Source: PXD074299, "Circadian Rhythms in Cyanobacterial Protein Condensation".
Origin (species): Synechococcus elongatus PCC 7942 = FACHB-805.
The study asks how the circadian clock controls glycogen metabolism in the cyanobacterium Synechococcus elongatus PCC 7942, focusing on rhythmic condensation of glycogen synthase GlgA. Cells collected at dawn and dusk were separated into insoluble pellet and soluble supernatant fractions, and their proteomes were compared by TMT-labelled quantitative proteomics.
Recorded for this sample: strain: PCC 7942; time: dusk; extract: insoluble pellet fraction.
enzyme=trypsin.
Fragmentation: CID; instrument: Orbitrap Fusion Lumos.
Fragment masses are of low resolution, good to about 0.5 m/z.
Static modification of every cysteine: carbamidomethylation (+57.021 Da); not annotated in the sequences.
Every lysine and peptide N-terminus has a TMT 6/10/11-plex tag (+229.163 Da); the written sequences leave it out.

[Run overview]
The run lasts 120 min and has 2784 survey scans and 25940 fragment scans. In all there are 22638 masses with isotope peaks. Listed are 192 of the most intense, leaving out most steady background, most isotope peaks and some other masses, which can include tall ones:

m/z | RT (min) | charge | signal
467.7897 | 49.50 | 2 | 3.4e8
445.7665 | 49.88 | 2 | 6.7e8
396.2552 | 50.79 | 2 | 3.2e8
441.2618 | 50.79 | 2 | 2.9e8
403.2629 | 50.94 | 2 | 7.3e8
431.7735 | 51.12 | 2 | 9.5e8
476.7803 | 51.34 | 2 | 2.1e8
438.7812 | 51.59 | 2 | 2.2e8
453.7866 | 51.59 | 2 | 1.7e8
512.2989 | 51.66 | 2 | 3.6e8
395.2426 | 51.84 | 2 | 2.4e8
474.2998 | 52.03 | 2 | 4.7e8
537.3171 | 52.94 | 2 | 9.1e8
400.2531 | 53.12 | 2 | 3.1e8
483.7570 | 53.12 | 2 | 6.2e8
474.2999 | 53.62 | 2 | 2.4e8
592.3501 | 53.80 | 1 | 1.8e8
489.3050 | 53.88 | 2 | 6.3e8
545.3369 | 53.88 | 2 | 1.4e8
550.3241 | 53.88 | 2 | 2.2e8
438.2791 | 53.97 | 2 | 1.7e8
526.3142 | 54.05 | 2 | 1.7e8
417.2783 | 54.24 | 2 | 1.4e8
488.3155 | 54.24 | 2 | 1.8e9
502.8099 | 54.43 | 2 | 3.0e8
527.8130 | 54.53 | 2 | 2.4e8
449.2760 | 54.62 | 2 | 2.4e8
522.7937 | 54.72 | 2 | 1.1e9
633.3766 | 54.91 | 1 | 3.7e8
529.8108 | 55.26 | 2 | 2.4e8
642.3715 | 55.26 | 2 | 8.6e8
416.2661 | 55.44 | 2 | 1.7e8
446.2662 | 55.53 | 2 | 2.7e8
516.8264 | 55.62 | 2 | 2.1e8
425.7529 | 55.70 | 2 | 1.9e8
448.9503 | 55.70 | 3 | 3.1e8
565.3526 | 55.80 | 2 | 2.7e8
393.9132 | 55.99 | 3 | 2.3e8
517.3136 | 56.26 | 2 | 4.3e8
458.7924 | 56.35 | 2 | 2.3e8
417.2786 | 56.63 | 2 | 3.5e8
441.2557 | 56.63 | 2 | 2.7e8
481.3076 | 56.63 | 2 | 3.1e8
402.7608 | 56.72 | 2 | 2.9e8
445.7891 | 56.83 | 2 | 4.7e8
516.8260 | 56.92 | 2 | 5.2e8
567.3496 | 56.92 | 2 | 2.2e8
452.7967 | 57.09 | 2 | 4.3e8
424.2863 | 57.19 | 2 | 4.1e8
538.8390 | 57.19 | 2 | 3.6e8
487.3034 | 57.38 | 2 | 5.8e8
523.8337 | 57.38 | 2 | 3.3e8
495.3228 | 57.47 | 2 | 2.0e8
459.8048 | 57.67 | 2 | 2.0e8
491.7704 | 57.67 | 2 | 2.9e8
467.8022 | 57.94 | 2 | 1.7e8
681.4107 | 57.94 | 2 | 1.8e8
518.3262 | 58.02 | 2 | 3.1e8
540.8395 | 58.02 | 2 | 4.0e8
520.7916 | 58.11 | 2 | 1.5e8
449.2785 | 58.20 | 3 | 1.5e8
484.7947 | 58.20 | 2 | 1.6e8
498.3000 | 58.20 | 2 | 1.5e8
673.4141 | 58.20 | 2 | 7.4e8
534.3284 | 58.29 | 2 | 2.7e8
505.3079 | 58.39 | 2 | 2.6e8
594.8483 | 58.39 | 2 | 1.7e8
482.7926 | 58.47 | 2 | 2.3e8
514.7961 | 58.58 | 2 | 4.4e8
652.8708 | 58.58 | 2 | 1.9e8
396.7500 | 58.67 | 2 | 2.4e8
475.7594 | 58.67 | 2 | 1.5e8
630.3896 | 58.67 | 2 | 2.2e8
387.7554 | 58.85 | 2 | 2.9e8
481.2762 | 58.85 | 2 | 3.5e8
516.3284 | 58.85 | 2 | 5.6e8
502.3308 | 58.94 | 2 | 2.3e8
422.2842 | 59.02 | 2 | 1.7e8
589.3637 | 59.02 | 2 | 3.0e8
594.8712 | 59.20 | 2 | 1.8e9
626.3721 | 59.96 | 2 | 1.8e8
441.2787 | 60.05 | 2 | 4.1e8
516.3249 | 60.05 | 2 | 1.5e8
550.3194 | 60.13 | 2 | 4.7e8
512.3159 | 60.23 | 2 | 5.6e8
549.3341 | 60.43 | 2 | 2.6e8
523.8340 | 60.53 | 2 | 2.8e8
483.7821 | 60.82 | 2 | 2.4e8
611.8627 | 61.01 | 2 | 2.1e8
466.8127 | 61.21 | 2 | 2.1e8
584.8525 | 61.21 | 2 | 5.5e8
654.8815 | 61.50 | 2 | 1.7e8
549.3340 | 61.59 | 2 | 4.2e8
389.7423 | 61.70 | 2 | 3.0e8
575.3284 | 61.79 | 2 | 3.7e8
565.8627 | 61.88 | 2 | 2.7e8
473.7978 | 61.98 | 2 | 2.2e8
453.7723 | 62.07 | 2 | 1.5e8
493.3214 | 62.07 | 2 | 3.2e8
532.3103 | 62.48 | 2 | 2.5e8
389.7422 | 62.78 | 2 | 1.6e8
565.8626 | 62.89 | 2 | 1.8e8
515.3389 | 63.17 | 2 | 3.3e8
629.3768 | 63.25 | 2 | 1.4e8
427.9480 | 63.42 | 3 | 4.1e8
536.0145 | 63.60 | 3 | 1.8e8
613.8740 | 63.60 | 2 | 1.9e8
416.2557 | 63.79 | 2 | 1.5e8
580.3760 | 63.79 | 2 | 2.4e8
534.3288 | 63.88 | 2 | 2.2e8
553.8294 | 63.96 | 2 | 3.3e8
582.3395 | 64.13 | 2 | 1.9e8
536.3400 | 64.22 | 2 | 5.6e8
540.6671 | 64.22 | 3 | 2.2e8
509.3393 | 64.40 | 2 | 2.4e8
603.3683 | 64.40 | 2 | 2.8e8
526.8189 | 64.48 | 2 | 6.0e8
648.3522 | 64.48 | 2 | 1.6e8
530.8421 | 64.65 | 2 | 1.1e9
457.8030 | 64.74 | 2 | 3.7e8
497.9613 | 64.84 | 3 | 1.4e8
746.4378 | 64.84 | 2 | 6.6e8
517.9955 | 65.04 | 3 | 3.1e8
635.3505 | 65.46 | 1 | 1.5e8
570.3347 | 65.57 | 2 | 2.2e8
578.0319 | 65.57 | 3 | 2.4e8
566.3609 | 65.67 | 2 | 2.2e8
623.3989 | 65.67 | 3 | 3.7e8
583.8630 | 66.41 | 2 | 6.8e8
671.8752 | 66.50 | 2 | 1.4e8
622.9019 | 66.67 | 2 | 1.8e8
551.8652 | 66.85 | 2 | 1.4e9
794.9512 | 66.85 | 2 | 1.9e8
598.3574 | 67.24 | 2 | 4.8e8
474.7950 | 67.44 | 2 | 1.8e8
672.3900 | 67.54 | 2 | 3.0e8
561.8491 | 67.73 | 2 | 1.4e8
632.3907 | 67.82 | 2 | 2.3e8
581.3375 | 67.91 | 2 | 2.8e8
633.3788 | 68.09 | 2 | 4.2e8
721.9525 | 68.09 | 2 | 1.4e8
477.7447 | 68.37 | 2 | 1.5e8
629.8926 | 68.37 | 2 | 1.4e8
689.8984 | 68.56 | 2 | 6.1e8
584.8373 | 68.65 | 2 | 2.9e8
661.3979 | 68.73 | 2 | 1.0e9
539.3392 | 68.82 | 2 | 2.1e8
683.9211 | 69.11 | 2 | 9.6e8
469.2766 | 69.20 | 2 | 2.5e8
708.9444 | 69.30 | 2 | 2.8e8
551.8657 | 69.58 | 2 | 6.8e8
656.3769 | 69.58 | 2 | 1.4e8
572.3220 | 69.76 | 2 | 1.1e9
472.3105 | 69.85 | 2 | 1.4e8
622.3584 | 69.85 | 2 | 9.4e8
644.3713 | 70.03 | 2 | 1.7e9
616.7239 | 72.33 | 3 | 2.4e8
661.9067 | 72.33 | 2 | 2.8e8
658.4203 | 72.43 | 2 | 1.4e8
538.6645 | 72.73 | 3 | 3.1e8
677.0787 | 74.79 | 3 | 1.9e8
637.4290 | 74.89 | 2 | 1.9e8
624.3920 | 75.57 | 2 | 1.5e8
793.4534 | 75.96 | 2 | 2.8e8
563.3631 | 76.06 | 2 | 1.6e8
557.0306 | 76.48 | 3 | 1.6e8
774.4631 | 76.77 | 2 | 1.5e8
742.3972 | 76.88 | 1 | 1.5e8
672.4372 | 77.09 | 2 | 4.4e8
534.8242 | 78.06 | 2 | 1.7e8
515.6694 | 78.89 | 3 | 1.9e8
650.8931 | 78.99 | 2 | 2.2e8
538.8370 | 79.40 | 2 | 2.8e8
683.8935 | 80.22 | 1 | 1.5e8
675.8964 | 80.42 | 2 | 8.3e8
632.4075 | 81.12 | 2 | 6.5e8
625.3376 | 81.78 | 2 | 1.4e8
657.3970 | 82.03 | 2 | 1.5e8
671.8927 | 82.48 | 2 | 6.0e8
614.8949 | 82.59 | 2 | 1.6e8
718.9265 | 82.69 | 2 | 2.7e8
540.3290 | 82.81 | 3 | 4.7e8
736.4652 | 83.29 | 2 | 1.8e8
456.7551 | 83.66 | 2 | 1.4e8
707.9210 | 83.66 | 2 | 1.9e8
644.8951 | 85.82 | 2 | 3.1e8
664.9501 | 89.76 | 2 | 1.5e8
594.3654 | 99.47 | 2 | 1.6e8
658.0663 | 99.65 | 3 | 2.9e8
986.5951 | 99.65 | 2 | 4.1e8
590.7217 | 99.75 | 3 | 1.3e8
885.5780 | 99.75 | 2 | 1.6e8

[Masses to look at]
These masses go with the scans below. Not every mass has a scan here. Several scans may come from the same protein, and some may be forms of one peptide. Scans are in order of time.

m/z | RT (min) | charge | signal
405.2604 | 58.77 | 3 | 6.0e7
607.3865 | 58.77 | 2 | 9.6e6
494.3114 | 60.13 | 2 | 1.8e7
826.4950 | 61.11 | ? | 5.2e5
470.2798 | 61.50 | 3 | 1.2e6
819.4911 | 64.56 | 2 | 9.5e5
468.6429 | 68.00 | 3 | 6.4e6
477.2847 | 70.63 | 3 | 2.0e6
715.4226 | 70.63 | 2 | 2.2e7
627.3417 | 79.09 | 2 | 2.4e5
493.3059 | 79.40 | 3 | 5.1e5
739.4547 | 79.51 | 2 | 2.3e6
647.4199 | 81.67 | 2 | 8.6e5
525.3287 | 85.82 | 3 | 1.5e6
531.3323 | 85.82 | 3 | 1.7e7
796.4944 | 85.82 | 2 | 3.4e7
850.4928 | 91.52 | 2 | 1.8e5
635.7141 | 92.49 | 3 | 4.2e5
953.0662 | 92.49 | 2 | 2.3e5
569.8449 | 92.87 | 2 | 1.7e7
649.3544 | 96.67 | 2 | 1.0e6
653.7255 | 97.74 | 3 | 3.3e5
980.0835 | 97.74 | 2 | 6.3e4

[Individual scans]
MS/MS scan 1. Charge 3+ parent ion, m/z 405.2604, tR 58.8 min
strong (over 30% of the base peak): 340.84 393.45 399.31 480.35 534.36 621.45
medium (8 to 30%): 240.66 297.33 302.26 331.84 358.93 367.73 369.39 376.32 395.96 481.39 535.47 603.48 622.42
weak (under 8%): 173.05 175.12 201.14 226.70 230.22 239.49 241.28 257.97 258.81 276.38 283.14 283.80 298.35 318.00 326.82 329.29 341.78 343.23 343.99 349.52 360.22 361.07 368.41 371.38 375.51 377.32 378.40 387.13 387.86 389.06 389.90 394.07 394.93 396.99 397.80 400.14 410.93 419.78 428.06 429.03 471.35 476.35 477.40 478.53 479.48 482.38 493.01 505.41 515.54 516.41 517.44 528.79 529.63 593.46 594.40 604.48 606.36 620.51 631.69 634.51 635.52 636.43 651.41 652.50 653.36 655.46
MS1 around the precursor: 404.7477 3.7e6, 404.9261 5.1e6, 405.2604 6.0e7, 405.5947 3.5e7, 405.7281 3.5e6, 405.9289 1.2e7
Annotated peaks: 376.32 is y1; 477.40 is y2; 534.36 is y3; 621.45 is y4; 367.73 is y5^2+; 343.23 is b1; 480.35 is b2; 240.66 is b2^2+; 593.46 is b3; 297.33 is b3^2+; 340.84 is b4^2+; 369.39 is b5^2+; 419.78 is b6^2+; 516.41 is y3-H2O; 302.26 is y4-H2O^2+; 358.93 is y5-H2O^2+; 331.84 is b4-H2O^2+; 399.31 is prec-H2O^3+; 377.32 is y1 13C; 481.39 is b2 13C; 535.47 is y3 13C; 594.40 is b3 13C; 622.42 is y4 13C
Proposed peptide: IHLSGTK
Est. probability: 99%

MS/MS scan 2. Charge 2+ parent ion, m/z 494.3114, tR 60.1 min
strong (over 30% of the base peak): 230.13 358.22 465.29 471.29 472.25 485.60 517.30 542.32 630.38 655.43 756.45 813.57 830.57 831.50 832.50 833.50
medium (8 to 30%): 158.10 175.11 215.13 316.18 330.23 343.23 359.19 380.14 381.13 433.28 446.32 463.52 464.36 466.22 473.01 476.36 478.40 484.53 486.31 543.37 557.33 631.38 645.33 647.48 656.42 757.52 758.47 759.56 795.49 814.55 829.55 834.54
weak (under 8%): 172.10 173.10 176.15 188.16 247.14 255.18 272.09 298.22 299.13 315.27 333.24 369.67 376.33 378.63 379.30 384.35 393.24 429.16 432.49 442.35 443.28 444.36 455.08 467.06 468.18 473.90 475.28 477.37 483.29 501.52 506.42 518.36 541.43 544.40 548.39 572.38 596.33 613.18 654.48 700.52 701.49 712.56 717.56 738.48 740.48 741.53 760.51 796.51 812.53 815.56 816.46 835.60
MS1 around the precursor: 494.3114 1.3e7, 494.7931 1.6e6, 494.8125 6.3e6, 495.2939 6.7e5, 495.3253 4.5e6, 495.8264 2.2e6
Annotated peaks: 175.11 is y1; 333.24 is y3; 446.32 is y4; 517.30 is y5; 630.38 is y6; 358.22 is b1; 471.29 is b2; 542.32 is b3; 655.43 is b4; 756.45 is b5; 813.57 is b6; 158.10 is y1-NH3; 215.13 is y2-NH3; 738.48 is b5-H2O; 795.49 is b6-H2O; 330.23 is a1; 443.28 is a2; 316.18 is y3-NH3 or y6^2+; 485.60 is prec-H2O^2+; 359.19 is b1 13C; 518.36 is y5 13C; 543.37 is b3 13C; 631.38 is y6 13C; 656.42 is b4 13C; 757.52 is b5 13C; 814.55 is b6 13C
Proposed peptide: QLALTGR
Est. probability: 99%

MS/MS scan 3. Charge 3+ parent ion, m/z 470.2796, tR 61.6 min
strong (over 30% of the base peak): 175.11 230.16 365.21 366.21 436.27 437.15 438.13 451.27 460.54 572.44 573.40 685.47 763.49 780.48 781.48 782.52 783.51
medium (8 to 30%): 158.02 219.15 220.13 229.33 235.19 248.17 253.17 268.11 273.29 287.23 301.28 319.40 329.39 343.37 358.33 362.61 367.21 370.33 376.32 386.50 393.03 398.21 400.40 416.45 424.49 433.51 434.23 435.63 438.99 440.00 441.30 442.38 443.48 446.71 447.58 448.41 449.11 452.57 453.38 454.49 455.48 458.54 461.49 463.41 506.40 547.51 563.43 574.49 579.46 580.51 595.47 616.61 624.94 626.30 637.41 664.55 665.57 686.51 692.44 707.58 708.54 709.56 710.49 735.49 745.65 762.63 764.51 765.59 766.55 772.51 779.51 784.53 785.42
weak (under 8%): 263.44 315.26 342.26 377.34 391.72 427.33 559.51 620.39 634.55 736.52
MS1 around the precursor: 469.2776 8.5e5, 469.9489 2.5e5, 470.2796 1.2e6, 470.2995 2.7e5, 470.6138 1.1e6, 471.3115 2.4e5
Annotated peaks: 376.32 is y1; 637.41 is y4; 319.40 is y4^2+; 572.44 is b3; 685.47 is b4; 772.51 is b5; 620.39 is y4-NH3; 315.26 is a1; 343.37 is b1 or b4^2+; 377.34 is y1 13C; 686.51 is b4 13C
Proposed peptide: ITQISGGM[+15.9949]K
Est. probability: 90%

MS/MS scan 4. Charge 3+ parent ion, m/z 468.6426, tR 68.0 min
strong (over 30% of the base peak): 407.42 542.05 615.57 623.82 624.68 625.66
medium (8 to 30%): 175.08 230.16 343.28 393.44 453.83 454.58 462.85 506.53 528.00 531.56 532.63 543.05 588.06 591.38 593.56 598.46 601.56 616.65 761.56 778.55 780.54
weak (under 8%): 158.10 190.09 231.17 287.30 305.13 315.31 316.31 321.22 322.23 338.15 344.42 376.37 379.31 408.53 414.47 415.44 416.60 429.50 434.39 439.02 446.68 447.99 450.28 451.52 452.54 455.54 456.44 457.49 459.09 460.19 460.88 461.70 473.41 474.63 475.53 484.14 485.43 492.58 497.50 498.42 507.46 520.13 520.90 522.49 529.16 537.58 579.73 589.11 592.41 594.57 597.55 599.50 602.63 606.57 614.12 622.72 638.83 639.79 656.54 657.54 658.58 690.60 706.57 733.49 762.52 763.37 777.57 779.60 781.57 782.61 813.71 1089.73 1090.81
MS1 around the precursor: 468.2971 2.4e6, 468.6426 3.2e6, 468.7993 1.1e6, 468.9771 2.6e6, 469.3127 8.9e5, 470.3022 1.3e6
Annotated peaks: 175.08 is y1; 393.44 is y3; 591.38 is y5; 531.56 is y7^2+; 343.28 is b1; 456.44 is b2; 407.42 is b3^2+; 506.53 is b5^2+; 542.05 is b6^2+; 615.57 is b7^2+; 158.10 is y1-NH3; 305.13 is y2-NH3; 315.31 is a1; 462.85 is prec-H2O^3+; 457.49 is b2 13C; 592.41 is y5 13C
Proposed peptide: LLKPTAFR
Est. probability: 99%

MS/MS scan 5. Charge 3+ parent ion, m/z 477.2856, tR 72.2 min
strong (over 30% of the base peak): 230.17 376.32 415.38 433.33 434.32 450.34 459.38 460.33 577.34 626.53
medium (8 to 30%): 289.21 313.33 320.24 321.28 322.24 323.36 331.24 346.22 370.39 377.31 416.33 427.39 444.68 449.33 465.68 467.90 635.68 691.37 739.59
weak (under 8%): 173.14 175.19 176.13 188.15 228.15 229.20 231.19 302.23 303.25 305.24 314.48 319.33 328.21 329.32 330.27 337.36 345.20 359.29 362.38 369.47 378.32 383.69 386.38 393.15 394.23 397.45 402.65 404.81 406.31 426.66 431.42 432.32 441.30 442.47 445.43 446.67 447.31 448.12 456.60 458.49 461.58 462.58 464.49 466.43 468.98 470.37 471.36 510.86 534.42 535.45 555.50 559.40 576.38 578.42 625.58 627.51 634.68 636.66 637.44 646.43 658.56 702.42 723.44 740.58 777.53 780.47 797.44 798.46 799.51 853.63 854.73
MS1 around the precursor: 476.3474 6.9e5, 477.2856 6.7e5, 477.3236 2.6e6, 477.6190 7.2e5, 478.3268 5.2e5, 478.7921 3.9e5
Annotated peaks: 175.19 is y1; 322.24 is y2; 393.15 is y3; 577.34 is y5; 289.21 is y5^2+; 691.37 is y6; 346.22 is y6^2+; 329.32 is b1; 442.47 is b2; 555.50 is b3; 626.53 is b4; 739.59 is b5; 370.39 is b5^2+; 853.63 is b6; 427.39 is b6^2+; 578.42 is y5 13C; 627.51 is b4 13C; 740.58 is b5 13C; 854.73 is b6 13C
Proposed peptide: VILAINPSAM[+15.9949]R
Est. probability: 99%

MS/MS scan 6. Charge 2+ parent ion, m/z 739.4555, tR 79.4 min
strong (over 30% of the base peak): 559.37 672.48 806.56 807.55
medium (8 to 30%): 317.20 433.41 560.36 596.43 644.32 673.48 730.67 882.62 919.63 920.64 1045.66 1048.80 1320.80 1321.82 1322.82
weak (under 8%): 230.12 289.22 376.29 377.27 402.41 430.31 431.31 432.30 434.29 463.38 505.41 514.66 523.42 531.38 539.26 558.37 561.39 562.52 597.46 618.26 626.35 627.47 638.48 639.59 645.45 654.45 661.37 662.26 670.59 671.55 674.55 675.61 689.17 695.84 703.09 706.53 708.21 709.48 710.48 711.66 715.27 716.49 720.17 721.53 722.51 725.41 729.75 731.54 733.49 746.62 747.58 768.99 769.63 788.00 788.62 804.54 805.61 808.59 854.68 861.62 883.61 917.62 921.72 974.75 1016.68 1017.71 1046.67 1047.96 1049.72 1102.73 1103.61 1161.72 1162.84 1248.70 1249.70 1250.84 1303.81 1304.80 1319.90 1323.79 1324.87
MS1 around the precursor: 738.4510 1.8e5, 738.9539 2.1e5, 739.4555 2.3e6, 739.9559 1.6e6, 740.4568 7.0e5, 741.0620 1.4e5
Annotated peaks: 376.29 is y1; 433.41 is y2; 596.43 is y3; 709.48 is y4; 806.56 is y5; 919.63 is y6; 1048.80 is y7; 1161.72 is y8; 317.20 is b1; 430.31 is b2; 559.37 is b3; 672.48 is b4; 769.63 is b5; 882.62 is b6; 1045.66 is b7; 1102.73 is b8; 654.45 is b4-H2O; 289.22 is a1; 402.41 is a2; 531.38 is a3; 1017.71 is a7; 730.67 is prec-H2O^2+; 431.31 is b2 13C; 434.29 is y2 13C; 560.36 is b3 13C; 597.46 is y3 13C; 673.48 is b4 13C; 807.55 is y5 13C; 883.61 is b6 13C; 920.64 is y6 13C; 1046.67 is b7 13C; 1049.72 is y7 13C; 1103.61 is b8 13C
Proposed peptide: SLELPLYGK
Est. probability: 99%

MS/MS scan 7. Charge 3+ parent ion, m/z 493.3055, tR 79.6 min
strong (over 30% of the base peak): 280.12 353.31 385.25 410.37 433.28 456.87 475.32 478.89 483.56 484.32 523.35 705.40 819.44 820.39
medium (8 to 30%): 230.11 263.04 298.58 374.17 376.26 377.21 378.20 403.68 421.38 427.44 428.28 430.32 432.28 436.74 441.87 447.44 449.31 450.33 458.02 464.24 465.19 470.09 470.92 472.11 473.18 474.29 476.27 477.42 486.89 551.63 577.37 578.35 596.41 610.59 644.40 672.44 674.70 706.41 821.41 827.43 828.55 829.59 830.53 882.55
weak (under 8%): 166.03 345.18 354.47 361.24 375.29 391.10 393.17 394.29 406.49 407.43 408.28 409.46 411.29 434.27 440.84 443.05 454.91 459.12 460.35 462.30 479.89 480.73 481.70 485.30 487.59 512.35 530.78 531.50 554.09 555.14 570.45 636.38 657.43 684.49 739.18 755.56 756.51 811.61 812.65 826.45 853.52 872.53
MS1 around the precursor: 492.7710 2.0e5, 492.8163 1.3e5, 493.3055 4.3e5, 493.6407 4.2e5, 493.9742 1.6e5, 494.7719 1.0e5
Same neutral mass as scan 6, in a different charge state and at about the same time. Recurring here: scan 6's b2, b4, b6, y1, y2 and y3.
Annotated peaks: 376.26 is y1; 433.28 is y2; 596.41 is y3; 403.68 is y5^2+; 460.35 is y6^2+; 430.32 is b2; 672.44 is b4; 385.25 is b5^2+; 882.55 is b6; 441.87 is b6^2+; 523.35 is b7^2+; 434.27 is y2 13C
Proposed peptide: SLELPLYGK
Est. probability: 90%

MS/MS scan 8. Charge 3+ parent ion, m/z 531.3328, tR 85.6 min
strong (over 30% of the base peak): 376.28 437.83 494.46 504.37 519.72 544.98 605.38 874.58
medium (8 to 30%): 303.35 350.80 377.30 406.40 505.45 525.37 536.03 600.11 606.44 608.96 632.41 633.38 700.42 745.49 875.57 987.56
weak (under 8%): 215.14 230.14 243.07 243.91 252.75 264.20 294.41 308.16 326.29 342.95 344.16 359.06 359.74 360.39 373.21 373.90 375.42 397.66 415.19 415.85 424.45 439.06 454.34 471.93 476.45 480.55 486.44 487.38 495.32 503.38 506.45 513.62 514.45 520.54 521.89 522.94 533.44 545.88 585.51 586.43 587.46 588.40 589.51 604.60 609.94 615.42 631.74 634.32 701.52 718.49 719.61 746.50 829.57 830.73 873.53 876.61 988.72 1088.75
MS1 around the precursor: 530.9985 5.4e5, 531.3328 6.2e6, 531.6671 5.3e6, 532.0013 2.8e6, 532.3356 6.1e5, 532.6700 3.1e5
Annotated peaks: 376.28 is y1; 504.37 is y2; 252.75 is y2^2+; 605.38 is y3; 303.35 is y3^2+; 718.49 is y4; 359.74 is y4^2+; 424.45 is y5^2+; 632.41 is b4; 745.49 is b5; 373.21 is b5^2+; 874.58 is b6; 437.83 is b6^2+; 987.56 is b7; 494.46 is b7^2+; 544.98 is b8^2+; 487.38 is y2-NH3; 588.40 is y3-NH3; 700.42 is y4-H2O; 536.03 is b8-H2O^2+; 600.11 is b9-H2O^2+ or y9-NH3^2+; 525.37 is prec-H2O^3+; 505.45 is y2 13C; 589.51 is y3-NH3 13C; 606.44 is y3 13C; 633.38 is b4 13C; 719.61 is y4 13C; 746.50 is b5 13C; 875.57 is b6 13C; 988.72 is b7 13C
Proposed peptide: FVGVLELTQK
Est. probability: 99%

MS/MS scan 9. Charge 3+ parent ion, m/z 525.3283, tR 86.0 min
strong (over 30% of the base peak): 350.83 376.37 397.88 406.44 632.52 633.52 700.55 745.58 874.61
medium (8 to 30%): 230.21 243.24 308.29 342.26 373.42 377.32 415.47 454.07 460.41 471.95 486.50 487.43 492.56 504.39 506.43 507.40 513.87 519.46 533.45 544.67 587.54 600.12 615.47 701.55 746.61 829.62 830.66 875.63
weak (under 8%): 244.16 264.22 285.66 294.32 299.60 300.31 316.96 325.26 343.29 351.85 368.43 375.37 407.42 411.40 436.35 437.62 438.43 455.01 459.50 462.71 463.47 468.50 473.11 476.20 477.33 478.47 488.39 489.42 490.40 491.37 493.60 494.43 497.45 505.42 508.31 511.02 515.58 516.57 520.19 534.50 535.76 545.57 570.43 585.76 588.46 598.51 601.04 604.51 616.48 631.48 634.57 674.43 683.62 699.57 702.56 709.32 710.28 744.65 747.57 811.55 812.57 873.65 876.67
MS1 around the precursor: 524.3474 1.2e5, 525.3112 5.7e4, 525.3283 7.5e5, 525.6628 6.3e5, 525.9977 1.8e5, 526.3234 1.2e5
Compared with scan 8, the neutral mass is about 18.01 Da lighter. Shared peaks include scan 8's b4, b5, b5^2+, b6, y1 and y2. Shifted by that mass, divided by the ion's charge: that scan's y3 to 587.54, y4 to 700.55, y4^2+ to 350.83, y5^2+ to 415.47.
Annotated peaks: 376.37 is y1; 504.39 is y2; 587.54 is y3; 700.55 is y4; 350.83 is y4^2+; 829.62 is y5; 415.47 is y5^2+; 471.95 is y6^2+; 533.45 is b3; 632.52 is b4; 745.58 is b5; 373.42 is b5^2+; 874.61 is b6; 600.12 is b9^2+; 487.43 is y2-NH3; 406.44 is y5-H2O^2+; 519.46 is prec-H2O^3+; 488.39 is y2-NH3 13C; 534.50 is b3 13C; 633.52 is b4 13C; 701.55 is y4 13C; 746.61 is b5 13C; 830.66 is y5 13C; 875.63 is b6 13C
Proposed peptide: FVGVLELT[-18.0106]QK
Est. probability: 90%

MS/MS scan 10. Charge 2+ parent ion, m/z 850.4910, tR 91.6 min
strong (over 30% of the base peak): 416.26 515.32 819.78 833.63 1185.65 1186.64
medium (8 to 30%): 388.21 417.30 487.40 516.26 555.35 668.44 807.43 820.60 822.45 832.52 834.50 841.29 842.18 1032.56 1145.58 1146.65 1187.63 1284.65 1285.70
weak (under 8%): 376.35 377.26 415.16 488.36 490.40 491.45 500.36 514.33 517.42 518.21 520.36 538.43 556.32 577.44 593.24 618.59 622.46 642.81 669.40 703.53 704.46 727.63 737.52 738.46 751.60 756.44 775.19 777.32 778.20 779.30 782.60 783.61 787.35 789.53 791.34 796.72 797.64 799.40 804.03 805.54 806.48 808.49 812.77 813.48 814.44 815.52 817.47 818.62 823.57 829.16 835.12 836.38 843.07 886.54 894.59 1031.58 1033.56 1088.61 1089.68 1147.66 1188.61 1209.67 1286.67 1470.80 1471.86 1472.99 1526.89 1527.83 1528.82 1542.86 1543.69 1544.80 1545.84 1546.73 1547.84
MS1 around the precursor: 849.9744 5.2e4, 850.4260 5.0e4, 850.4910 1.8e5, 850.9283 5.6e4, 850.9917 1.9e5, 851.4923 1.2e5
Annotated peaks: 555.35 is y5; 668.44 is y6; 1031.58 is y9; 1088.61 is y10; 1185.65 is y11; 1284.65 is y12; 416.26 is b1; 515.32 is b2; 669.40 is b4; 756.44 is b5; 1032.56 is b7; 1145.58 is b8; 388.21 is a1; 487.40 is a2; 841.29 is prec-H2O^2+; 417.30 is b1 13C; 516.26 is b2 13C; 556.32 is y5 13C; 1033.56 is b7 13C; 1146.65 is b8 13C; 1186.64 is y11 13C; 1285.70 is y12 13C
Proposed peptide: WVPGSFEIPLVAR
Est. probability: 99%

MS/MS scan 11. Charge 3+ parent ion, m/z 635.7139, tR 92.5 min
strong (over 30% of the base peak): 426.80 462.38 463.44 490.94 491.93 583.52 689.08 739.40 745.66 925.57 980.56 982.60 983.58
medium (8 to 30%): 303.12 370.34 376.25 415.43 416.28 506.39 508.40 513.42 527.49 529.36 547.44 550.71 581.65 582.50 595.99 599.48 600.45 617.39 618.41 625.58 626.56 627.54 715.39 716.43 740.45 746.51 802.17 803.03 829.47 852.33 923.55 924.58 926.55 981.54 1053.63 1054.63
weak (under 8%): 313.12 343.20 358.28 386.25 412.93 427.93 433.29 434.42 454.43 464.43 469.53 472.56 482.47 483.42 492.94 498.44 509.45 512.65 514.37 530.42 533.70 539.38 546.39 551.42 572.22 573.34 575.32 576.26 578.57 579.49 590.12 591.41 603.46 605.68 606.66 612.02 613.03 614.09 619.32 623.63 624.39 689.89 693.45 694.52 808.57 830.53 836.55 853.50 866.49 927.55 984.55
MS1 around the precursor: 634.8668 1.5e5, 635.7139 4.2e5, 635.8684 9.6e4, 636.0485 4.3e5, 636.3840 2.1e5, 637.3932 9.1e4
Annotated peaks: 303.12 is y2; 416.28 is y3; 529.36 is y4; 715.39 is y5; 925.57 is y7; 982.60 is y8; 491.93 is y8^2+; 1053.63 is y9; 527.49 is y9^2+; 358.28 is b1; 739.40 is b5; 426.80 is b6^2+; 923.55 is b7; 462.38 is b7^2+; 980.56 is b8; 490.94 is b8^2+; 595.99 is b10^2+; 689.08 is b11^2+; 745.66 is b12^2+; 802.17 is b13^2+; 716.43 is y5 13C; 740.45 is b5 13C; 924.58 is b7 13C; 926.55 is y7 13C; 981.54 is b8 13C; 983.58 is y8 13C; 1054.63 is y9 13C
Proposed peptide: QGPINLAGPIWLLQR
Est. probability: 99%

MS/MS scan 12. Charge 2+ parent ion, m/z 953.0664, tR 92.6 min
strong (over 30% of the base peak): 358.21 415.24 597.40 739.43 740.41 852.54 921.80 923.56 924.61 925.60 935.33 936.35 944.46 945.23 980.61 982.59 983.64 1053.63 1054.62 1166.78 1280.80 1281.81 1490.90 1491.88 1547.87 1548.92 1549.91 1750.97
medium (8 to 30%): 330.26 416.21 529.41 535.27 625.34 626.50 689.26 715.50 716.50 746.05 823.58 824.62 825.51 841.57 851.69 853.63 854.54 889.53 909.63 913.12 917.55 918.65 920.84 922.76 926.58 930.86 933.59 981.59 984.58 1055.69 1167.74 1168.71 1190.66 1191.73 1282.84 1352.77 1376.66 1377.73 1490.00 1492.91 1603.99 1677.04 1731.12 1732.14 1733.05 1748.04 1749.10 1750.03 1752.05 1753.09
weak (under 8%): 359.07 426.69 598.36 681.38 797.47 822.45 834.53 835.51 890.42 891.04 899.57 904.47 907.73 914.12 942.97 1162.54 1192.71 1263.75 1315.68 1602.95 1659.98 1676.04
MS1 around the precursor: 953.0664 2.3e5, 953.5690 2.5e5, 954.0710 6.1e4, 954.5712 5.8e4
Same neutral mass as scan 11, in a different charge state and at about the same time. Recurring here: that scan's b5, b7, b8, y4, y5, y7, y8 and y9.
Annotated peaks: 529.41 is y4; 715.50 is y5; 925.60 is y7; 982.59 is y8; 1053.63 is y9; 1166.78 is y10; 1280.80 is y11; 1490.90 is y13; 746.05 is y13^2+; 1547.87 is y14; 358.21 is b1; 415.24 is b2; 625.34 is b4; 739.43 is b5; 852.54 is b6; 923.56 is b7; 980.61 is b8; 1190.66 is b10; 1376.66 is b11; 1490.00 is b12; 1602.95 is b13; 1731.12 is b14; 1263.75 is y11-NH3; 834.53 is b6-H2O; 835.51 is b6-NH3; 330.26 is a1; 597.40 is a4; 824.62 is a6; 944.46 is prec-H2O^2+; 359.07 is b1 13C; 626.50 is b4 13C; 716.50 is y5 13C; 740.41 is b5 13C; 853.63 is b6 13C; 924.61 is b7 13C; 926.58 is y7 13C; 981.59 is b8 13C; 983.64 is y8 13C; 1054.62 is y9 13C; 1167.74 is y10 13C; 1191.73 is b10 13C; 1281.81 is y11 13C; 1491.88 is y13 13C; 1548.92 is y14 13C; 1732.14 is b14 13C
Proposed peptide: QGPINLAGPIWLLQR
Est. probability: 99%

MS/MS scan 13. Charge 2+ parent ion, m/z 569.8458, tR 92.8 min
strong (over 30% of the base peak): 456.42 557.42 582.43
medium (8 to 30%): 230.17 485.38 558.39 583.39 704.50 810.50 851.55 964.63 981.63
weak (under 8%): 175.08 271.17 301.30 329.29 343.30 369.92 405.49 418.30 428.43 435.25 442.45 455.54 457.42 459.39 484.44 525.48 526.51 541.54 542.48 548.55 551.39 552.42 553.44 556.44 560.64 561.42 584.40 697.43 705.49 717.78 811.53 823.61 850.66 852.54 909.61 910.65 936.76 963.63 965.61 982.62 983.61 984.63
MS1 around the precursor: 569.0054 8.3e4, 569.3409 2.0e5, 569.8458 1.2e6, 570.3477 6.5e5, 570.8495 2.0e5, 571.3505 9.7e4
Annotated peaks: 175.08 is y1; 582.43 is y4; 697.43 is y5; 810.50 is y6; 329.29 is b1; 442.45 is b2; 557.42 is b3; 704.50 is b4; 851.55 is b5; 964.63 is b6; 271.17 is y2-NH3; 301.30 is a1; 558.39 is b3 13C; 583.39 is y4 13C; 705.49 is b4 13C; 811.53 is y6 13C; 852.54 is b5 13C; 965.61 is b6 13C
Proposed peptide: VIDFFLR
Est. probability: 99%

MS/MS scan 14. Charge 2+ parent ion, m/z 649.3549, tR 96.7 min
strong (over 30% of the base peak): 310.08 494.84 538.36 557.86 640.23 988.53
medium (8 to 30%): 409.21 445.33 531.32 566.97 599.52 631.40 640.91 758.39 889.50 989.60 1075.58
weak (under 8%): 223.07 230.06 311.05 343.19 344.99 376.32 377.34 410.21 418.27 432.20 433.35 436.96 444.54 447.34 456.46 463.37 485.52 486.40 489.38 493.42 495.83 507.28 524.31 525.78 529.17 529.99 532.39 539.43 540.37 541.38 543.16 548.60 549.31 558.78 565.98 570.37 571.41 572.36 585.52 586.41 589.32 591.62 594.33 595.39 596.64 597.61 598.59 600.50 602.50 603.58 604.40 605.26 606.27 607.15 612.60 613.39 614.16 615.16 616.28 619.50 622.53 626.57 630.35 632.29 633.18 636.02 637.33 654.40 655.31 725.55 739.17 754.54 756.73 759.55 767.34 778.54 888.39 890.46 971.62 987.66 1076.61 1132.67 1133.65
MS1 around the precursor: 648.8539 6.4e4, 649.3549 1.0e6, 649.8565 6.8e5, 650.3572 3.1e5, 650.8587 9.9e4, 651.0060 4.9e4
Annotated peaks: 223.07 is y2; 310.08 is y3; 409.21 is y4; 540.37 is y5; 767.34 is y7; 531.32 is b3; 758.39 is b5; 889.50 is b6; 988.53 is b7; 1075.58 is b8; 1132.67 is b9; 637.33 is y6-NH3; 971.62 is b7-NH3; 640.23 is prec-H2O^2+; 410.21 is y4 13C; 532.39 is b3 13C; 541.38 is y5 13C; 759.55 is b5 13C; 890.46 is b6 13C; 989.60 is b7 13C; 1076.61 is b8 13C; 1133.65 is b9 13C
Proposed peptide: STLLNMVSGF
Est. probability: 99%

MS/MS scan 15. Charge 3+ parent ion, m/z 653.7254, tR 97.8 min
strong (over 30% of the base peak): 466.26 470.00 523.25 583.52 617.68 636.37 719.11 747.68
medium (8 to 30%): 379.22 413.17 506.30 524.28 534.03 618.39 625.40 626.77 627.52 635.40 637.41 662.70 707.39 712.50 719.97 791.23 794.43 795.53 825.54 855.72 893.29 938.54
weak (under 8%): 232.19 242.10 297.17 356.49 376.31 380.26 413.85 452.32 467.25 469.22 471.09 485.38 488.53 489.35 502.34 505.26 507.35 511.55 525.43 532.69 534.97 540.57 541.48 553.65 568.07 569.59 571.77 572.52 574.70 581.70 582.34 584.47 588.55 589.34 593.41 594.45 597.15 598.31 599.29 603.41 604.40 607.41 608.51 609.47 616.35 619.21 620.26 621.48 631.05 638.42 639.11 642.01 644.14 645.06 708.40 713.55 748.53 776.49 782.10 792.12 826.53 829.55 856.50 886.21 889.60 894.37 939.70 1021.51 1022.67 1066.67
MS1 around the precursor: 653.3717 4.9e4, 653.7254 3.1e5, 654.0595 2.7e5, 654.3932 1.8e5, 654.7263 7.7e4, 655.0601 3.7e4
Annotated peaks: 232.19 is y2; 379.22 is y3; 466.26 is y4; 523.25 is y5; 636.37 is y6; 707.39 is y7; 794.43 is y8; 1021.51 is y10; 485.38 is b3; 712.50 is b5; 825.54 is b6; 938.54 is b7; 470.00 is b7^2+; 1066.67 is b8; 534.03 is b8^2+; 583.52 is b9^2+; 626.77 is b10^2+; 662.70 is b11^2+; 719.11 is b12^2+; 747.68 is b13^2+; 791.23 is b14^2+; 893.29 is b16^2+; 505.26 is y5-H2O; 506.30 is y5-NH3; 855.72 is b15-H2O^2+; 380.26 is y3 13C; 507.35 is y5-NH3 13C; 524.28 is y5 13C; 637.41 is y6 13C; 708.40 is y7 13C; 713.55 is b5 13C; 795.53 is y8 13C; 826.53 is b6 13C; 939.70 is b7 13C; 1022.67 is y10 13C
Proposed peptide: AALINILQVSAIGSFGR
Est. probability: 99%

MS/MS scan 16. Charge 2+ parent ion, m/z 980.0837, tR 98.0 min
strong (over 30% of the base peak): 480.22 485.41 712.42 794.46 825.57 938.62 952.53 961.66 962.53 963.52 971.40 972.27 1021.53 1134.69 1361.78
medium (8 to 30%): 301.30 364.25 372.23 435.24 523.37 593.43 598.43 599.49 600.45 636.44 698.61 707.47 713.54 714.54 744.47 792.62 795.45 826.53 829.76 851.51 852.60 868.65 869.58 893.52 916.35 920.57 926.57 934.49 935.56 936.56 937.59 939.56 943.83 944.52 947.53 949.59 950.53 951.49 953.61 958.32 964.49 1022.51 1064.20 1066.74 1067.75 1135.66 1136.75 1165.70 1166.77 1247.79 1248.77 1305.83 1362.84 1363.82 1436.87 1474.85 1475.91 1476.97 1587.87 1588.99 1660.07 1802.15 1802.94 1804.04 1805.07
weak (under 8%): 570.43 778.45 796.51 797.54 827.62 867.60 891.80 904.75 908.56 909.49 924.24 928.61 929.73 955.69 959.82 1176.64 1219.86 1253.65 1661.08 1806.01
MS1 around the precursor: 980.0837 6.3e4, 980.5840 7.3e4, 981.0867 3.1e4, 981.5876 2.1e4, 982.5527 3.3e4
Same neutral mass as scan 15, in a different charge state and at about the same time. Recurring here: scan 15's b6, b7, b8, y5, y6, y7, y8 and y10.
Annotated peaks: 523.37 is y5; 636.44 is y6; 707.47 is y7; 794.46 is y8; 893.52 is y9; 1021.53 is y10; 1134.69 is y11; 1247.79 is y12; 1361.78 is y13; 1474.85 is y14; 1587.87 is y15; 301.30 is b1; 372.23 is b2; 485.41 is b3; 598.43 is b4; 712.42 is b5; 825.57 is b6; 938.62 is b7; 1066.74 is b8; 1165.70 is b9; 1436.87 is b12; 920.57 is b7-H2O; 1305.83 is b11-H2O; 570.43 is a4; 797.54 is a6; 971.40 is prec-H2O^2+; 599.49 is b4 13C; 795.45 is y8 13C; 826.53 is b6 13C; 939.56 is b7 13C; 1022.51 is y10 13C; 1067.75 is b8 13C; 1135.66 is y11 13C; 1166.77 is b9 13C; 1248.77 is y12 13C; 1362.84 is y13 13C; 1588.99 is y15 13C
Proposed peptide: AALINILQVSAIGSFGR
Est. probability: 99%

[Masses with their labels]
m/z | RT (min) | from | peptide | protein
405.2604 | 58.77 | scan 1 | IHLSGTK | sat
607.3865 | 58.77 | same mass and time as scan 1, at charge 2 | IHLSGTK | sat
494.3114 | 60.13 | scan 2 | QLALTGR | ribH
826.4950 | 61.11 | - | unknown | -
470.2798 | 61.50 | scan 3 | ITQISGGM[+15.9949]K | cmpD
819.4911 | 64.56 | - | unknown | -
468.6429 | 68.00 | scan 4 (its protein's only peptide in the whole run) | LLKPTAFR | Nuclear transport factor 2 family protein (Q31KS8) (rests on one peptide)
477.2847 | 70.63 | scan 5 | VILAINPSAM[+15.9949]R | sat
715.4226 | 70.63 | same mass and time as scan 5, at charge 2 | VILAINPSAM[+15.9949]R | sat
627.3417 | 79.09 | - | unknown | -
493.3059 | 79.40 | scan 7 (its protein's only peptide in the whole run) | SLELPLYGK | Deoxyribodipyrimidine photolyase-related protein (Q31P18) (rests on one peptide)
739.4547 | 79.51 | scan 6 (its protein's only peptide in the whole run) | SLELPLYGK | Deoxyribodipyrimidine photolyase-related protein (Q31P18) (rests on one peptide)
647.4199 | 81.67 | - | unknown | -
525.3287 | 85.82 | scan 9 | FVGVLELT[-18.0106]QK | sat
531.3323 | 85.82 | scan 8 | FVGVLELTQK | sat
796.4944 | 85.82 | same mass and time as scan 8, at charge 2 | FVGVLELTQK | sat
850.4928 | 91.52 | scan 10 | WVPGSFEIPLVAR | ribH
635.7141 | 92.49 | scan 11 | QGPINLAGPIWLLQR | sat
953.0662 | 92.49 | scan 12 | QGPINLAGPIWLLQR | sat
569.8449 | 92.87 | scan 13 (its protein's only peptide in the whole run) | VIDFFLR | Uncharacterized protein (Q31JY4) (rests on one peptide)
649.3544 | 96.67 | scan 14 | STLLNMVSGF | cmpD
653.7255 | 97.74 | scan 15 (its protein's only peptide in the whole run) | AALINILQVSAIGSFGR | ccmP (rests on one peptide)
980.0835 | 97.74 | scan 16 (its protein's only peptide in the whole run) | AALINILQVSAIGSFGR | ccmP (rests on one peptide)

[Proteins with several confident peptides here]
- Scans 1, 5, 8, 9, 11 and 12: 4 peptides of Sulfate adenylyltransferase (sat, Q31RJ2). These scans cover residues 114-123, 152-166, 257-267 and 352-358 of its 395 residues.
- Scans 2 and 10: 2 peptides of 6,7-dimethyl-8-ribityllumazine synthase (ribH, Q31KZ5). These scans cover residues 57-76 of its 181 residues.
- Scans 3 and 14: 2 peptides of Bicarbonate transport ATP-binding protein CmpD (cmpD, Q55108). These scans cover residues 64-73 and 151-159 of its 278 residues.